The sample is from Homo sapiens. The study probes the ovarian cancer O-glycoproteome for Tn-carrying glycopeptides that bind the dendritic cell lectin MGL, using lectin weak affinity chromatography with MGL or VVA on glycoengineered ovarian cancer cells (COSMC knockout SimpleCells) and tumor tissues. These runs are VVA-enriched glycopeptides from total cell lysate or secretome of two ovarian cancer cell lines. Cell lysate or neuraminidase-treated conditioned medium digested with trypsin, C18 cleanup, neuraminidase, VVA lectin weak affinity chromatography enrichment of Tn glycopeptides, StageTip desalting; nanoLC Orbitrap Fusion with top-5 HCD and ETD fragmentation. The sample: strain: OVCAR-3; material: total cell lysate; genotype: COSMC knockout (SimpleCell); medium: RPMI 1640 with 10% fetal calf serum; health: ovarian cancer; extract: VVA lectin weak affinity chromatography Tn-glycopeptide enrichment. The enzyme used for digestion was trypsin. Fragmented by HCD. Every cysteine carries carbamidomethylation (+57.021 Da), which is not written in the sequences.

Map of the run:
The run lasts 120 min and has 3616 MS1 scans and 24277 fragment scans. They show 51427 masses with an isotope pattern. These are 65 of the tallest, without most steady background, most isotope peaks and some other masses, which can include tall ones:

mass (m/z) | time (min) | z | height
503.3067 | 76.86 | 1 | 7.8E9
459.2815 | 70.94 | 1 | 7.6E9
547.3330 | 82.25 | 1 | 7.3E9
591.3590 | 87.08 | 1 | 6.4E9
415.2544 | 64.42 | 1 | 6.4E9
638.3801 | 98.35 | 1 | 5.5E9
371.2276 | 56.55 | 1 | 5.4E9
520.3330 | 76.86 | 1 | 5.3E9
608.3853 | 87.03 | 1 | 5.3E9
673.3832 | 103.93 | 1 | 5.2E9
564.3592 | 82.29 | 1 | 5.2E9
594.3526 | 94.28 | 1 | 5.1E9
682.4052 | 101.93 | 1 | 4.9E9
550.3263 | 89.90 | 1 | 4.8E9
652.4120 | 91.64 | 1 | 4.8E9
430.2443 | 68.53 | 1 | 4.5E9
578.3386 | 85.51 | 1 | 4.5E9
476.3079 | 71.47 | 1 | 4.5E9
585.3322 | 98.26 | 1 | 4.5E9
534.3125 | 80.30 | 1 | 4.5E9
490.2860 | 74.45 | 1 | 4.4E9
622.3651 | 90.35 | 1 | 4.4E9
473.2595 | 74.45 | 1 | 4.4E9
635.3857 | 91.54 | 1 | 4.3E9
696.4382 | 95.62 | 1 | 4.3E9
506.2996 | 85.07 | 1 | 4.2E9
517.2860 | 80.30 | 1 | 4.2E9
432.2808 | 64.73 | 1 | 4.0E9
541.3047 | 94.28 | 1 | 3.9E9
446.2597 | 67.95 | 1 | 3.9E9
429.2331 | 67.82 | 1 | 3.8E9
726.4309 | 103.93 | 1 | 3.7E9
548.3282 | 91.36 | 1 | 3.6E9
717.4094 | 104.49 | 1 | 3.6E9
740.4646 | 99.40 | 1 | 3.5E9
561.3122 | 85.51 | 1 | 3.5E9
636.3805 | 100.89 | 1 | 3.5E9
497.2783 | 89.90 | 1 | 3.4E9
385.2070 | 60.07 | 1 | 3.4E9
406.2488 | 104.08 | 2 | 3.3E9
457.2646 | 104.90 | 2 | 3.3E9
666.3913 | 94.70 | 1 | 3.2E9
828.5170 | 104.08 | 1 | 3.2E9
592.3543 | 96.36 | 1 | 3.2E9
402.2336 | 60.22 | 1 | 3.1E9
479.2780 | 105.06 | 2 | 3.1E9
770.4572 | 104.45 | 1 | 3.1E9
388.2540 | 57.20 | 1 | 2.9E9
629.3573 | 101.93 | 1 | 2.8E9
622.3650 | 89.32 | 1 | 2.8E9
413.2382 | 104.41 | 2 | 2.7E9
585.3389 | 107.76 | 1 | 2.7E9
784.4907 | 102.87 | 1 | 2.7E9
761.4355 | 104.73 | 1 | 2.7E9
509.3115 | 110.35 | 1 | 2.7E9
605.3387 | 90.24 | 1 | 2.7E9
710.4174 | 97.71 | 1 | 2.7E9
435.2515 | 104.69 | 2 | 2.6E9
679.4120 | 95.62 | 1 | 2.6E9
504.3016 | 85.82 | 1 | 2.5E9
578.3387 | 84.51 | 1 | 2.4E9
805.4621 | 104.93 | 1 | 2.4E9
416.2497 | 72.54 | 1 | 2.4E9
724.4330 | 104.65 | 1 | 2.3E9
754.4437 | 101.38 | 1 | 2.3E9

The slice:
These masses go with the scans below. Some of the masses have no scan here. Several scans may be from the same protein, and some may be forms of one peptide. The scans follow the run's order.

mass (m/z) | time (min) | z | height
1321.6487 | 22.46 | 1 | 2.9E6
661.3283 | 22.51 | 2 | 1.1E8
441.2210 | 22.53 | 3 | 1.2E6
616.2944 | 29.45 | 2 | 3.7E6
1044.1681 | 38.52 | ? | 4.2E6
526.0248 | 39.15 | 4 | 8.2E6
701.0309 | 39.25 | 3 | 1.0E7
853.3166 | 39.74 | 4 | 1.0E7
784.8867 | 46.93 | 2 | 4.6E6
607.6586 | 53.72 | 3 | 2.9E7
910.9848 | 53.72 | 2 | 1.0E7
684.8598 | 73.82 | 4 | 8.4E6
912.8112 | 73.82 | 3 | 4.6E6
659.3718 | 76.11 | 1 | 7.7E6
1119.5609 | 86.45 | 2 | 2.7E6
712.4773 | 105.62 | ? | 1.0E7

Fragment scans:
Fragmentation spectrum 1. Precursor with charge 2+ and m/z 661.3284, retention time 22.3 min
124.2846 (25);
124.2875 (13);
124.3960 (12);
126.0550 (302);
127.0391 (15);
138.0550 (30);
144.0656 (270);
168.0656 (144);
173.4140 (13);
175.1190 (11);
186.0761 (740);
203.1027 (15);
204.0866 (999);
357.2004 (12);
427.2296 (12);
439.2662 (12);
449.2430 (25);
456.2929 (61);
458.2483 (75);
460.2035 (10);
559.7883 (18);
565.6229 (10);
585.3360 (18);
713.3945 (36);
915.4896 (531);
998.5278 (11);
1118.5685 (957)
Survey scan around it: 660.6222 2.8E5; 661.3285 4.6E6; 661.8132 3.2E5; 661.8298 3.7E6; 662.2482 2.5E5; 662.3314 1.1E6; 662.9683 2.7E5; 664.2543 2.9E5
Fragment ions: 175.1190 -> y1 +R, 456.2929 -> y4 +PLA, 585.3360 -> y5 +E, 713.3945 -> y6 +Q, 357.2004 -> y6²⁺, 439.2662 -> y4-NH3
Leading candidate: T(hexnac)T(hexnac)QEPLAR (confidence 0.40); alternatively something else (confidence 0.60)

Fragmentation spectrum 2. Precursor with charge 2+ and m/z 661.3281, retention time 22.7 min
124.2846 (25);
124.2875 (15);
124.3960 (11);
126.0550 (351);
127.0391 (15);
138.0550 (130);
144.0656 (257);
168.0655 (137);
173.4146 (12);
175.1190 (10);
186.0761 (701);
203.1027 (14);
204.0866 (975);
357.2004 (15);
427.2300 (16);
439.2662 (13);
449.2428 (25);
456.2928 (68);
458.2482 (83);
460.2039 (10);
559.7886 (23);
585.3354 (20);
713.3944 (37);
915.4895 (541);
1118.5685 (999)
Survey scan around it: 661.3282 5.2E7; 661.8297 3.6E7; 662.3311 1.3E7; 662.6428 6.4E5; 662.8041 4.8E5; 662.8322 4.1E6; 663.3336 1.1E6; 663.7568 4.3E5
Fragment ions: 175.1190 -> y1 +R, 456.2928 -> y4 +PLA, 585.3354 -> y5 +E, 713.3944 -> y6 +Q, 357.2004 -> y6²⁺, 203.1027 -> b2 +TT, 460.2039 -> b4 +QE, 439.2662 -> y4-NH3, 138.0550 -> HexNAc fragment oxonium, 144.0656 -> HexNAc fragment oxonium, 168.0655 -> HexNAc-2H2O oxonium, 186.0761 -> HexNAc-H2O oxonium, 204.0866 -> HexNAc oxonium, 458.2482 -> Y0²⁺, 559.7886 -> Y1²⁺, 915.4895 -> Y0, 1118.5685 -> Y1
Leading candidate: TTQEPLAR + O-linked sugar of composition HexNAc2 (+406.159 Da) (site open) (confidence 0.90)

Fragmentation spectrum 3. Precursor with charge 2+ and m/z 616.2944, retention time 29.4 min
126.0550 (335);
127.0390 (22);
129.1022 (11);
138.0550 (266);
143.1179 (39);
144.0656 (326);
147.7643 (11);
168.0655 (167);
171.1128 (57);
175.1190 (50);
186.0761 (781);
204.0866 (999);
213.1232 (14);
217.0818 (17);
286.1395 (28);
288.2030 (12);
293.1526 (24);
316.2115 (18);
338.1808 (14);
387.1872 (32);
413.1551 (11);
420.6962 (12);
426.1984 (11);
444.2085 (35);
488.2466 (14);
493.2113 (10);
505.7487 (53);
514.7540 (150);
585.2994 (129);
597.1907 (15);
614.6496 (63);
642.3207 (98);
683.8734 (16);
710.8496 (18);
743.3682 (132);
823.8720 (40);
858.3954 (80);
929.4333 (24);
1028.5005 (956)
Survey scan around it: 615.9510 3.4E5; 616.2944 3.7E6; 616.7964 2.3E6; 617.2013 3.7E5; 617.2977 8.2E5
Fragment ions: 175.1190 -> y1 +R, 488.2466 -> y4 +PTD, 585.2994 -> y5 +P, 293.1526 -> y5²⁺, 642.3207 -> y6 +G, 743.3682 -> y7 +T, 858.3954 -> y8 +D, 929.4333 -> y9 +A, 171.1128 -> b2 +VA, 286.1395 -> b3 +D, 387.1872 -> b4 +T, 444.2085 -> b5 +G, 420.6962 -> y8-H2O²⁺, 426.1984 -> b5-H2O, 143.1179 -> a2, 138.0550 -> HexNAc fragment oxonium, 144.0656 -> HexNAc fragment oxonium, 168.0655 -> HexNAc-2H2O oxonium, 186.0761 -> HexNAc-H2O oxonium, 204.0866 -> HexNAc oxonium, 514.7540 -> Y0²⁺, 1028.5005 -> Y0, 217.0818 -> int. DT
Leading candidate: VADTGPPTDR plus O-linked sugar of composition HexNAc1 (+203.079 Da), site not determined (confidence 0.90)

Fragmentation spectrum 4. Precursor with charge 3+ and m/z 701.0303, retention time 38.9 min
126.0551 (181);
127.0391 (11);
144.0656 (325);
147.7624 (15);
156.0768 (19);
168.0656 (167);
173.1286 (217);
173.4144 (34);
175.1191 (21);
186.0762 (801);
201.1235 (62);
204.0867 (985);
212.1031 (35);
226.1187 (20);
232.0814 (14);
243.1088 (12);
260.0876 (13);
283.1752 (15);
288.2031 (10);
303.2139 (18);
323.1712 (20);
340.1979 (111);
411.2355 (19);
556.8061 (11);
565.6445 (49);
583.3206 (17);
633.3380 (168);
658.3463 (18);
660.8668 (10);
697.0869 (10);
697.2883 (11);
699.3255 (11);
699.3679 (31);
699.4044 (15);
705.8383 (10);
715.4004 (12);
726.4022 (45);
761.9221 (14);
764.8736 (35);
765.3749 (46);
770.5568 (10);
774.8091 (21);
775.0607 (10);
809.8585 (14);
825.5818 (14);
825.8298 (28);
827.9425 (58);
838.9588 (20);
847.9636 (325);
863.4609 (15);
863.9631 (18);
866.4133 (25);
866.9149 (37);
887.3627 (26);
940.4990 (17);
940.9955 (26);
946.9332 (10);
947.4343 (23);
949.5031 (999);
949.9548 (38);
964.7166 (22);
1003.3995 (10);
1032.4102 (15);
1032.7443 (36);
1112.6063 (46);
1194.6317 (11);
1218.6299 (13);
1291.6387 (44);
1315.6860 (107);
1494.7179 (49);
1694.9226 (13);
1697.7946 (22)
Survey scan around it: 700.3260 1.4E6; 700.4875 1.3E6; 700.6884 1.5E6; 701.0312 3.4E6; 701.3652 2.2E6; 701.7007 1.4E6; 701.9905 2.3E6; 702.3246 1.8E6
Fragment ions: 175.1191 -> y1 +R, 303.2139 -> y2 +K, 1218.6299 -> y9, 1315.6860 -> y10 +P, 658.3463 -> y10²⁺, 827.9425 -> y13²⁺ +PNK, 863.4609 -> y14²⁺ +A, 863.9631 -> y14²⁺ 13C
Leading candidate: AT(hexnac)APNKPPALSNT(hexnac)EKR (confidence 0.15); alternatively AT(hexnac)APNKPPALS(hexnac)NTEKR (confidence 0.15); alternatively AT(hexnac)APNKPPALSN(hexnac)TEKR (confidence 0.10); alternatively something else (confidence 0.60)

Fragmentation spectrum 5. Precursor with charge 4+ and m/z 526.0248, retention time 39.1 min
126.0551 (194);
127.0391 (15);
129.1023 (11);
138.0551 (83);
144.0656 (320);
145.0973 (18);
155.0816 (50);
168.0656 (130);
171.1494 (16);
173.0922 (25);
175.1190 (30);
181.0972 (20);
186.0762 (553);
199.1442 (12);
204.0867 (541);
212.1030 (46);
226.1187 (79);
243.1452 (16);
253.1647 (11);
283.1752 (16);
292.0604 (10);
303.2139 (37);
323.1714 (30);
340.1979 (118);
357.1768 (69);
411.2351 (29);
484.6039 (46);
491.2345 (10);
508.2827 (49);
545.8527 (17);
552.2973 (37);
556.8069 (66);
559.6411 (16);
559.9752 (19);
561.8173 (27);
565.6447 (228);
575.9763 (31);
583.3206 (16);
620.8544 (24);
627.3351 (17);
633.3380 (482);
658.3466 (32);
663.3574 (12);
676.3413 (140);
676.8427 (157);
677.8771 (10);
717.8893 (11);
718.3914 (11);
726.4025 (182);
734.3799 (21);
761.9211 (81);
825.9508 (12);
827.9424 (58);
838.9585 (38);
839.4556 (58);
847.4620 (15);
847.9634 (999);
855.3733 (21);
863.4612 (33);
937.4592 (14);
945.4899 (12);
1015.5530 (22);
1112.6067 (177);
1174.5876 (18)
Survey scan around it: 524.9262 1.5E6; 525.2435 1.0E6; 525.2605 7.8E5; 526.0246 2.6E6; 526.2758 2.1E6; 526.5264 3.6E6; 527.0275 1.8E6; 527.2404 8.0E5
Fragment ions: 175.1190 -> y1 +R, 303.2139 -> y2 +K, 734.3799 -> y6, 847.4620 -> y7 +L, 1015.5530 -> y9 +PA, 508.2827 -> y9²⁺, 1112.6067 -> y10 +P, 556.8069 -> y10²⁺, 620.8544 -> y11²⁺ +K, 677.8771 -> y12²⁺ +N, 726.4025 -> y13²⁺ +P, 484.6039 -> y13³⁺, 761.9211 -> y14²⁺ +A, 173.0922 -> b2 +AT, 583.3206 -> b6, 717.8893 -> y13-NH3²⁺, 155.0816 -> b2-H2O, 226.1187 -> b3-H2O, 323.1714 -> b4-H2O, 145.0973 -> a2, 138.0551 -> HexNAc fragment oxonium, 144.0656 -> HexNAc fragment oxonium, 168.0656 -> HexNAc-2H2O oxonium, 186.0762 -> HexNAc-H2O oxonium, 204.0867 -> HexNAc oxonium, 565.6447 -> Y0³⁺, 633.3380 -> Y1³⁺, 847.9634 -> Y0²⁺, 212.1030 -> int. PN, 243.1452 -> int. NK, 340.1979 -> int. PNK, 411.2351 -> int. APNK, 718.3914 -> y13-NH3²⁺ 13C
Leading candidate: ATAPNKPPALSNTEKR, carrying O-linked sugar of composition HexNAc2 (+406.159 Da) at an undetermined site (confidence 0.90)

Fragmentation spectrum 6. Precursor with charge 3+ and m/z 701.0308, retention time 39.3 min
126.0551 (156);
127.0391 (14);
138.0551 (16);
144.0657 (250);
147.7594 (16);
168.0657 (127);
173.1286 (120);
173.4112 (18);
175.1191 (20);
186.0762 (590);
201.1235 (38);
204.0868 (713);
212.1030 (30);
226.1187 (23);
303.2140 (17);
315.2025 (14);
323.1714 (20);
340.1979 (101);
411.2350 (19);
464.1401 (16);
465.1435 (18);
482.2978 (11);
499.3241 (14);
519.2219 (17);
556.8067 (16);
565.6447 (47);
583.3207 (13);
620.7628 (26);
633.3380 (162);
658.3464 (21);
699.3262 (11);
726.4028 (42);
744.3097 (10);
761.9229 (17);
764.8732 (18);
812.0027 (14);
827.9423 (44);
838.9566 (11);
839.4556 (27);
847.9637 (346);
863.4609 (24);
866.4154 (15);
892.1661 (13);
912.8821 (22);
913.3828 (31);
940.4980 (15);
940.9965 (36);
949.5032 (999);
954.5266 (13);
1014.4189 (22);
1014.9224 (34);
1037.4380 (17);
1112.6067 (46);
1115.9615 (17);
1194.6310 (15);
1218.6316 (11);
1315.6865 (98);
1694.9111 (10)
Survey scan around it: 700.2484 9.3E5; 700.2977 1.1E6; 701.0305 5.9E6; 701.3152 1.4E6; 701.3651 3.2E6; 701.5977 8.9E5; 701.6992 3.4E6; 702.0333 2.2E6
Fragment ions: 175.1191 -> y1 +R, 303.2140 -> y2 +K, 1218.6316 -> y9, 1315.6865 -> y10 +P, 658.3464 -> y10²⁺, 827.9423 -> y13²⁺ +PNK, 863.4609 -> y14²⁺ +A
Leading candidate: AT(hexnac)APNKPPALSNT(hexnac)EKR (confidence 0.15); alternatively AT(hexnac)APNKPPALS(hexnac)NTEKR (confidence 0.15); alternatively AT(hexnac)APNKPPALSN(hexnac)TEKR (confidence 0.10); alternatively something else (confidence 0.60)

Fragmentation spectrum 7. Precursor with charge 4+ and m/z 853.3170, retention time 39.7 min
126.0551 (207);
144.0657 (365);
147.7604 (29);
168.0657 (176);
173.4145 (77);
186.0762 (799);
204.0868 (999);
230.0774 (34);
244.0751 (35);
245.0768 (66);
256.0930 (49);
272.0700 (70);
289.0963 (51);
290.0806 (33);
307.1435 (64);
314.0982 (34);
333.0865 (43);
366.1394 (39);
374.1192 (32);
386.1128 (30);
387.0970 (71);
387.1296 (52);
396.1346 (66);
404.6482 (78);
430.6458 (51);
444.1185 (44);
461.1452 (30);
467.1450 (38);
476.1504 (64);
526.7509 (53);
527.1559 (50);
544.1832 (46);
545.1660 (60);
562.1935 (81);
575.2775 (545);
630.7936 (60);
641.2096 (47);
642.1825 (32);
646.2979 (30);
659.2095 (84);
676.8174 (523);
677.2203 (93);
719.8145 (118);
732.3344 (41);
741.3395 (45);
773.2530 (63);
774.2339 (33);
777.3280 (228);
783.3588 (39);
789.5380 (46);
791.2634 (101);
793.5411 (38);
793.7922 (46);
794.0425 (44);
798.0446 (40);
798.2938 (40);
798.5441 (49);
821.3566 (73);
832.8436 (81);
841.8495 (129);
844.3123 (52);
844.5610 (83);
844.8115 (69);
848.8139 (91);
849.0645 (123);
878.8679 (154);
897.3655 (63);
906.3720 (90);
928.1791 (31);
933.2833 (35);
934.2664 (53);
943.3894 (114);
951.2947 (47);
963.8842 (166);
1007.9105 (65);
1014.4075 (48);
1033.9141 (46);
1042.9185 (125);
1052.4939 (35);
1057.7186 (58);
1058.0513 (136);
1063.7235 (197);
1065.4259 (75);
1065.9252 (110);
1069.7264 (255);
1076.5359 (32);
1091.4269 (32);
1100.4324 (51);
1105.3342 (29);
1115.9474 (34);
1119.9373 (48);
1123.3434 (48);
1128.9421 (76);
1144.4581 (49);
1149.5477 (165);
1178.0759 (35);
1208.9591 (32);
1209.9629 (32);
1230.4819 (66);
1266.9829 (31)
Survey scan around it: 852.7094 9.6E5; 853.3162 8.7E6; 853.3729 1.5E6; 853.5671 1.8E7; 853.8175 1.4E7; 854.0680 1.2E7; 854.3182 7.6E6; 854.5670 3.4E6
Fragment ions: 307.1435 -> y2 +CK, 646.2979 -> y5 +TTH, 783.3588 -> y6 +H, 1052.4939 -> y9 +PTA, 526.7509 -> y9²⁺, 1149.5477 -> y10 +P, 575.2775 -> y10²⁺, 719.8145 -> y12²⁺ +CE, 777.3280 -> y13²⁺ +D, 841.8495 -> y14²⁺ +E, 906.3720 -> y15²⁺ +E, 963.8842 -> y16²⁺ +D, 1115.9474 -> y17²⁺ +T(hexnac), 1144.4581 -> y18²⁺ +G, 1230.4819 -> y20²⁺ +GD, 289.0963 -> b2 +QC, 461.1452 -> b4 +DG, 562.1935 -> b5 +T, 677.2203 -> b6 +D, 791.2634 -> b7 +N, 951.2947 -> b8 +C, 1123.3434 -> b10 +GD, 630.7936 -> y11-H2O²⁺, 832.8436 -> y14-H2O²⁺, 897.3655 -> y15-H2O²⁺, 272.0700 -> b2-NH3, 386.1128 -> b3-H2O, 387.0970 -> b3-NH3, 444.1185 -> b4-NH3, 544.1832 -> b5-H2O, 545.1660 -> b5-NH3, 659.2095 -> b6-H2O, 773.2530 -> b7-H2O, 774.2339 -> b7-NH3, 933.2833 -> b8-H2O, 934.2664 -> b8-NH3, 1105.3342 -> b10-H2O, 848.8139 -> precursor-H2O⁴⁺, 849.0645 -> precursor-NH3⁴⁺, 230.0774 -> int. GDG, 333.0865 -> int. CDG, 374.1192 -> int. DEE
Leading candidate: QCDGTDNCGDGT(hexnac)DEEDCEPPTAHTTHCK (confidence 0.70); alternatively something else (confidence 0.30)

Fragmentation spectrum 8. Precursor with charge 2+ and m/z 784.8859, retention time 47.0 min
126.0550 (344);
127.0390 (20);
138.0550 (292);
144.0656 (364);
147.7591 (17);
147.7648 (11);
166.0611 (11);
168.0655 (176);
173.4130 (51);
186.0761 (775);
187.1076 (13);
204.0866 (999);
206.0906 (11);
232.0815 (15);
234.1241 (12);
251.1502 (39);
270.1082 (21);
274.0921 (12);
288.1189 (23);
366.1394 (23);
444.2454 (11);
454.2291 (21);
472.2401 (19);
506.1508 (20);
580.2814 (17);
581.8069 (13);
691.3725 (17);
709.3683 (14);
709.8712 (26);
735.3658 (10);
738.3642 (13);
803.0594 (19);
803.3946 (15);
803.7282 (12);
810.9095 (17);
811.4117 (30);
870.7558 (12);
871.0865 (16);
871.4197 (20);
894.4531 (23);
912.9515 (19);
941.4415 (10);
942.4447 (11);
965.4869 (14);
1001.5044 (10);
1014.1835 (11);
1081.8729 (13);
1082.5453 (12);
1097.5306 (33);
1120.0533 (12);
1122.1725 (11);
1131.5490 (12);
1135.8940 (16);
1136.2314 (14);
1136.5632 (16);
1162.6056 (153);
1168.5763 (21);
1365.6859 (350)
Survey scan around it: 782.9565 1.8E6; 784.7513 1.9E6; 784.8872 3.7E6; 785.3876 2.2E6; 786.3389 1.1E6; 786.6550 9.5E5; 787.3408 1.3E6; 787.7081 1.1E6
Fragment ions: 941.4415 -> y5, 1097.5306 -> y7 +GV, 1168.5763 -> y8 +A, 288.1189 -> b3 +GTE, 472.2401 -> b5 +LA, 270.1082 -> b3-H2O, 454.2291 -> b5-H2O, 444.2454 -> a5, 942.4447 -> y5 13C
Leading candidate: GTELAGVT(hexnac)TT(hexnac)GR (confidence 0.10); alternatively GTELAGVT(hexnac)T(hexnac)TGR (confidence 0.10); alternatively GTELAGVTT(hexnac)T(hexnac)GR (confidence 0.10); alternatively something else (confidence 0.70)

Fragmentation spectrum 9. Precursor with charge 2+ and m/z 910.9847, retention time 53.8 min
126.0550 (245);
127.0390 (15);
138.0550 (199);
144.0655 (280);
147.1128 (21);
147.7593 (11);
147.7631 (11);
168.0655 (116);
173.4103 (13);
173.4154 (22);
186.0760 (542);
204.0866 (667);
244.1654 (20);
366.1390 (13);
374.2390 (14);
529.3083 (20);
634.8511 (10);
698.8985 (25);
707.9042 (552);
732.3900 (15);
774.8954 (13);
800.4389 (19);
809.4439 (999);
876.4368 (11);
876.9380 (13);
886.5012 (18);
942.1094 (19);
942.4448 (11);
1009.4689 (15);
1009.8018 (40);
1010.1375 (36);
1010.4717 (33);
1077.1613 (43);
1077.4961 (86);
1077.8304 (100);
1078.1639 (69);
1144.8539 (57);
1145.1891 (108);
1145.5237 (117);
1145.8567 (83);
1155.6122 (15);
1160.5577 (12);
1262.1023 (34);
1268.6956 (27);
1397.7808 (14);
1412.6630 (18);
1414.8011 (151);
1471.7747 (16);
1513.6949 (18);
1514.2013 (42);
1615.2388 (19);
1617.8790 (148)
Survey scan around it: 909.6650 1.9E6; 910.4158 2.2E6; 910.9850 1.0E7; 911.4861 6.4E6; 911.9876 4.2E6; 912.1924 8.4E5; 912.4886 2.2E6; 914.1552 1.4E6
Fragment ions: -
Leading candidate: no confident match

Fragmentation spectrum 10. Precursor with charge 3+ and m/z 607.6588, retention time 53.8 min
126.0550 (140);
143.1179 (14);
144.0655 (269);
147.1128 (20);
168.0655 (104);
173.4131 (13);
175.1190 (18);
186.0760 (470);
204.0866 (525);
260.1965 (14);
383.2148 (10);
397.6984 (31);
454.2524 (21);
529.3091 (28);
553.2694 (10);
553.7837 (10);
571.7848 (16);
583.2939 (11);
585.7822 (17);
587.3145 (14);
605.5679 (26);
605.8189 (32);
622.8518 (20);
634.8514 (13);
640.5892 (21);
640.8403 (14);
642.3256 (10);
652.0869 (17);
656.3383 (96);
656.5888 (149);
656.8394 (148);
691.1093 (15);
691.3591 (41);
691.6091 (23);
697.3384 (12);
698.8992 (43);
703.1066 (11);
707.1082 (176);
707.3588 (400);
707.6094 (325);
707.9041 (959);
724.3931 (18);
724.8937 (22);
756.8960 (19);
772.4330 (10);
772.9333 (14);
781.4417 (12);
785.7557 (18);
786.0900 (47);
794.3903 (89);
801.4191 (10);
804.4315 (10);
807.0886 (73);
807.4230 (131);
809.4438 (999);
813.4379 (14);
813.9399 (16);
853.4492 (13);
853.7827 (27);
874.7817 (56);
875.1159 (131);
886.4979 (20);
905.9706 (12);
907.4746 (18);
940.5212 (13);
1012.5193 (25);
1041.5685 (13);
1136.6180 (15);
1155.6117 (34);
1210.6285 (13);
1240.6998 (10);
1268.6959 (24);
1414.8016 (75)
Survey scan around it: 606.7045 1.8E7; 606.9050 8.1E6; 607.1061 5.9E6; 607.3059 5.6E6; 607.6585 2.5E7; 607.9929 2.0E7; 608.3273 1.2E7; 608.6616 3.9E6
Fragment ions: -
Leading candidate: no confident match

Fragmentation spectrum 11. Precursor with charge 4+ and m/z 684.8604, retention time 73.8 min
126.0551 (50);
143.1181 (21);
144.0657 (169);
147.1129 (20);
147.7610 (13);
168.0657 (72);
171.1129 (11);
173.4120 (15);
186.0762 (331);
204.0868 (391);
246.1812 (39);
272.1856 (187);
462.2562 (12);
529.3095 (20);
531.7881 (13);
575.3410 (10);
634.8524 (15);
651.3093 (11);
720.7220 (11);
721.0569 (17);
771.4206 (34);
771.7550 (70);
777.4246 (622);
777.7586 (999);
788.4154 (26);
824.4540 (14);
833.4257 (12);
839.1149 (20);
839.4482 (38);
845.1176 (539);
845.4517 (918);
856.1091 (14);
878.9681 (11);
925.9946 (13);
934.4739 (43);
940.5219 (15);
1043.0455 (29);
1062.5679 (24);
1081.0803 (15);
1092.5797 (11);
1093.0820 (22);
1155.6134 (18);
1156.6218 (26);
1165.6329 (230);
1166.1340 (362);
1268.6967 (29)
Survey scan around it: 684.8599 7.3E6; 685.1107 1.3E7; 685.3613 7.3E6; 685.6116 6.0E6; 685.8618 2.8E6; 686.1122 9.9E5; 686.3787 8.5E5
Fragment ions: -
Leading candidate: no peptide assigned

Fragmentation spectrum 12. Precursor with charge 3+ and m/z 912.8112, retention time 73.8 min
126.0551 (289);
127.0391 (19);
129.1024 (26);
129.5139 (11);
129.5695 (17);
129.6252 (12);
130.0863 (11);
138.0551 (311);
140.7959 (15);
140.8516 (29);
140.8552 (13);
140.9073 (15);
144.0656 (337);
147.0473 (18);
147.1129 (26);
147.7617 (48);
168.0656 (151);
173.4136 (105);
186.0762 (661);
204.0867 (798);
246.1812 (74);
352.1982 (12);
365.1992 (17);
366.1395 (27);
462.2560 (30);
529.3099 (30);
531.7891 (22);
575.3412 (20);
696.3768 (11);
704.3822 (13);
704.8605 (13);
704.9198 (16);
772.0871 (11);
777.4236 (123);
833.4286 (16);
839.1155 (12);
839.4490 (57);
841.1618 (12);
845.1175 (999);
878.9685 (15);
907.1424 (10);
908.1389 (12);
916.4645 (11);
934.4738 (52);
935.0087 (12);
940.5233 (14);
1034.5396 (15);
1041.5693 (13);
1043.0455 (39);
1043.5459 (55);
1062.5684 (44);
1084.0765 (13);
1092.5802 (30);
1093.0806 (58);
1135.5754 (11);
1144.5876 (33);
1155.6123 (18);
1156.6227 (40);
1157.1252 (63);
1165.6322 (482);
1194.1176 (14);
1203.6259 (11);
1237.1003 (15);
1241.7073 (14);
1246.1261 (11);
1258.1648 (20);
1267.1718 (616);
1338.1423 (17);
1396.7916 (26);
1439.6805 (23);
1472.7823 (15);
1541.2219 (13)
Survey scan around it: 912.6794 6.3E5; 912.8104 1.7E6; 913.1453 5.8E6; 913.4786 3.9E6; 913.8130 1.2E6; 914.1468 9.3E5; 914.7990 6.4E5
Fragment ions: 147.1129 -> y1 +K, 246.1812 -> y2 +V, 462.2560 -> y4 +SE, 575.3412 -> y5 +I, 704.3822 -> y6 +E, 833.4286 -> y7 +E, 934.4738 -> y8 +T, 1062.5684 -> y9 +K, 531.7891 -> y9²⁺, 529.3099 -> b5, 940.5233 -> b10, 1246.1261 -> b20²⁺, 129.1024 -> y1-H2O, 130.0863 -> y1-NH3, 916.4645 -> y8-H2O, 907.1424 -> precursor-NH3³⁺
Leading candidate: GLTTRPGSGLT(hexnac)N(hexnac)IKTEEISEVK (confidence 0.30); alternatively something else (confidence 0.70)

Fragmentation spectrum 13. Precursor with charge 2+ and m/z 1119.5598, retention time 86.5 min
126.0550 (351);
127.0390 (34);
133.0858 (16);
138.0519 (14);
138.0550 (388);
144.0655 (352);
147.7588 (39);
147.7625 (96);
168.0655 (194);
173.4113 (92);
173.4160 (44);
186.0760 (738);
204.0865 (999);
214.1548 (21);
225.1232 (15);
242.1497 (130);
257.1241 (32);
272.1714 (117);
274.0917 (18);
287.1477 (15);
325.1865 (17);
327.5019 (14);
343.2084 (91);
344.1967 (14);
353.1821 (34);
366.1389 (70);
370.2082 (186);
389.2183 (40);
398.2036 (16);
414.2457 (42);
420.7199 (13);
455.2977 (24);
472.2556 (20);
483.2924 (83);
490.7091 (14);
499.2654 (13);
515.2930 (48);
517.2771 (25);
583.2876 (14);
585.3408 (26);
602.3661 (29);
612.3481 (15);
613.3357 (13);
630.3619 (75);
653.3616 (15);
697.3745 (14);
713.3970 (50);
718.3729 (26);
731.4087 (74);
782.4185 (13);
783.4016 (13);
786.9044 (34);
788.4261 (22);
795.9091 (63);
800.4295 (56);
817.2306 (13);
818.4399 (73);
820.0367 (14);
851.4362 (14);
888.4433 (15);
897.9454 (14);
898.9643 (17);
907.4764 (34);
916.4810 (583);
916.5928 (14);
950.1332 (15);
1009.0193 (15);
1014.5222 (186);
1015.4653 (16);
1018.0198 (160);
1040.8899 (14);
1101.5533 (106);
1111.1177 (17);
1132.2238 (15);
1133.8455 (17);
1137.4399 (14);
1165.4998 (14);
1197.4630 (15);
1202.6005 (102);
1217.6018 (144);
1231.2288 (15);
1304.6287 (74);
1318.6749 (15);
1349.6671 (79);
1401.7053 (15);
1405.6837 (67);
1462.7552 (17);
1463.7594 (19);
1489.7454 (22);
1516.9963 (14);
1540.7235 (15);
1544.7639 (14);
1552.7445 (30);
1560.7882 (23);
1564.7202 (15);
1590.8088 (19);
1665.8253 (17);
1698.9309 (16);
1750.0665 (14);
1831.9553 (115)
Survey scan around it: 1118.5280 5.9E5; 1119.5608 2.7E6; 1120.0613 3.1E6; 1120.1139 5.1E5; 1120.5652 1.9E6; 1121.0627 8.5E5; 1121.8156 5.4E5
Fragment ions: 272.1714 -> y2 +PR, 343.2084 -> y3 +A, 414.2457 -> y4 +A, 515.2930 -> y5 +T, 788.4261 -> y8 +SSV, 1014.5222 -> y10 +PE, 1304.6287 -> y11 +S(hexnac), 242.1497 -> b2 +IQ, 370.2082 -> b3 +Q, 483.2924 -> b4 +L, 630.3619 -> b5 +F, 225.1232 -> b2-NH3, 353.1821 -> b3-NH3, 612.3481 -> b5-H2O, 613.3357 -> b5-NH3, 916.4810 -> b6-H2O, 214.1548 -> a2, 455.2977 -> a4, 602.3661 -> a5, 389.2183 -> int. QLF, 517.2771 -> int. QQLF
Leading candidate: IQQLFT(hexnac)S(hexnac)PESSVTAAPR (confidence 0.40); alternatively IQQLFTSPES(hexnac)S(hexnac)VTAAPR (confidence 0.10); alternatively IQQLFTSPESS(hexnac)VT(hexnac)AAPR (confidence 0.05); alternatively IQQLFTSPES(hexnac)SVT(hexnac)AAPR (confidence 0.05); alternatively something else (confidence 0.40)

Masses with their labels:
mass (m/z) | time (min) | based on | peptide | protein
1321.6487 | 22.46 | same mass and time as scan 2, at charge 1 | TTQEPLAR with O-linked sugar of composition HexNAc2 (+406.159 Da); the site is not settled | APP
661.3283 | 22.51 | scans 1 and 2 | TTQEPLAR, carrying O-linked sugar of composition HexNAc2 (+406.159 Da) at an undetermined site | APP
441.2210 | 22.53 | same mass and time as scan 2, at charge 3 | TTQEPLAR with O-linked sugar of composition HexNAc2 (+406.159 Da) (unlocalised) | APP
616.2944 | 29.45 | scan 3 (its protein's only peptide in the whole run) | VADTGPPTDR plus O-linked sugar of composition HexNAc1 (+203.079 Da), site not determined | LRFN3 (rests on one peptide)
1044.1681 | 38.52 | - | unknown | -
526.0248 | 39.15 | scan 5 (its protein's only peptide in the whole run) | ATAPNKPPALSNTEKR, carrying O-linked sugar of composition HexNAc2 (+406.159 Da) at an undetermined site | LRP11 (rests on one peptide)
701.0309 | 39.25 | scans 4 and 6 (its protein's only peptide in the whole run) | AT(hexnac)APNKPPALSNT(hexnac)EKR (only a guess) | LRP11, if the peptide is right (rests on one peptide)
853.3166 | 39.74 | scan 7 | QCDGTDNCGDGT(hexnac)DEEDCEPPTAHTTHCK (uncertain) | LRP1, if the peptide is right
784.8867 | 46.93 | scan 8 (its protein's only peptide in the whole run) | GTELAGVT(hexnac)TT(hexnac)GR (only a guess) | SLC22A23, if the peptide is right (rests on one peptide)
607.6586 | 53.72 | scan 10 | unknown | -
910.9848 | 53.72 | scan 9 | unknown | -
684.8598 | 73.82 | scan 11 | unknown | -
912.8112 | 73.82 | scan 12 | GLTTRPGSGLT(hexnac)N(hexnac)IKTEEISEVK (only a guess) | APP, if the peptide is right
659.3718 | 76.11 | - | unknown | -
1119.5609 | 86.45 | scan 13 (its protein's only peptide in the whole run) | IQQLFT(hexnac)S(hexnac)PESSVTAAPR (only a guess) | FAM3A, if the peptide is right (rests on one peptide)
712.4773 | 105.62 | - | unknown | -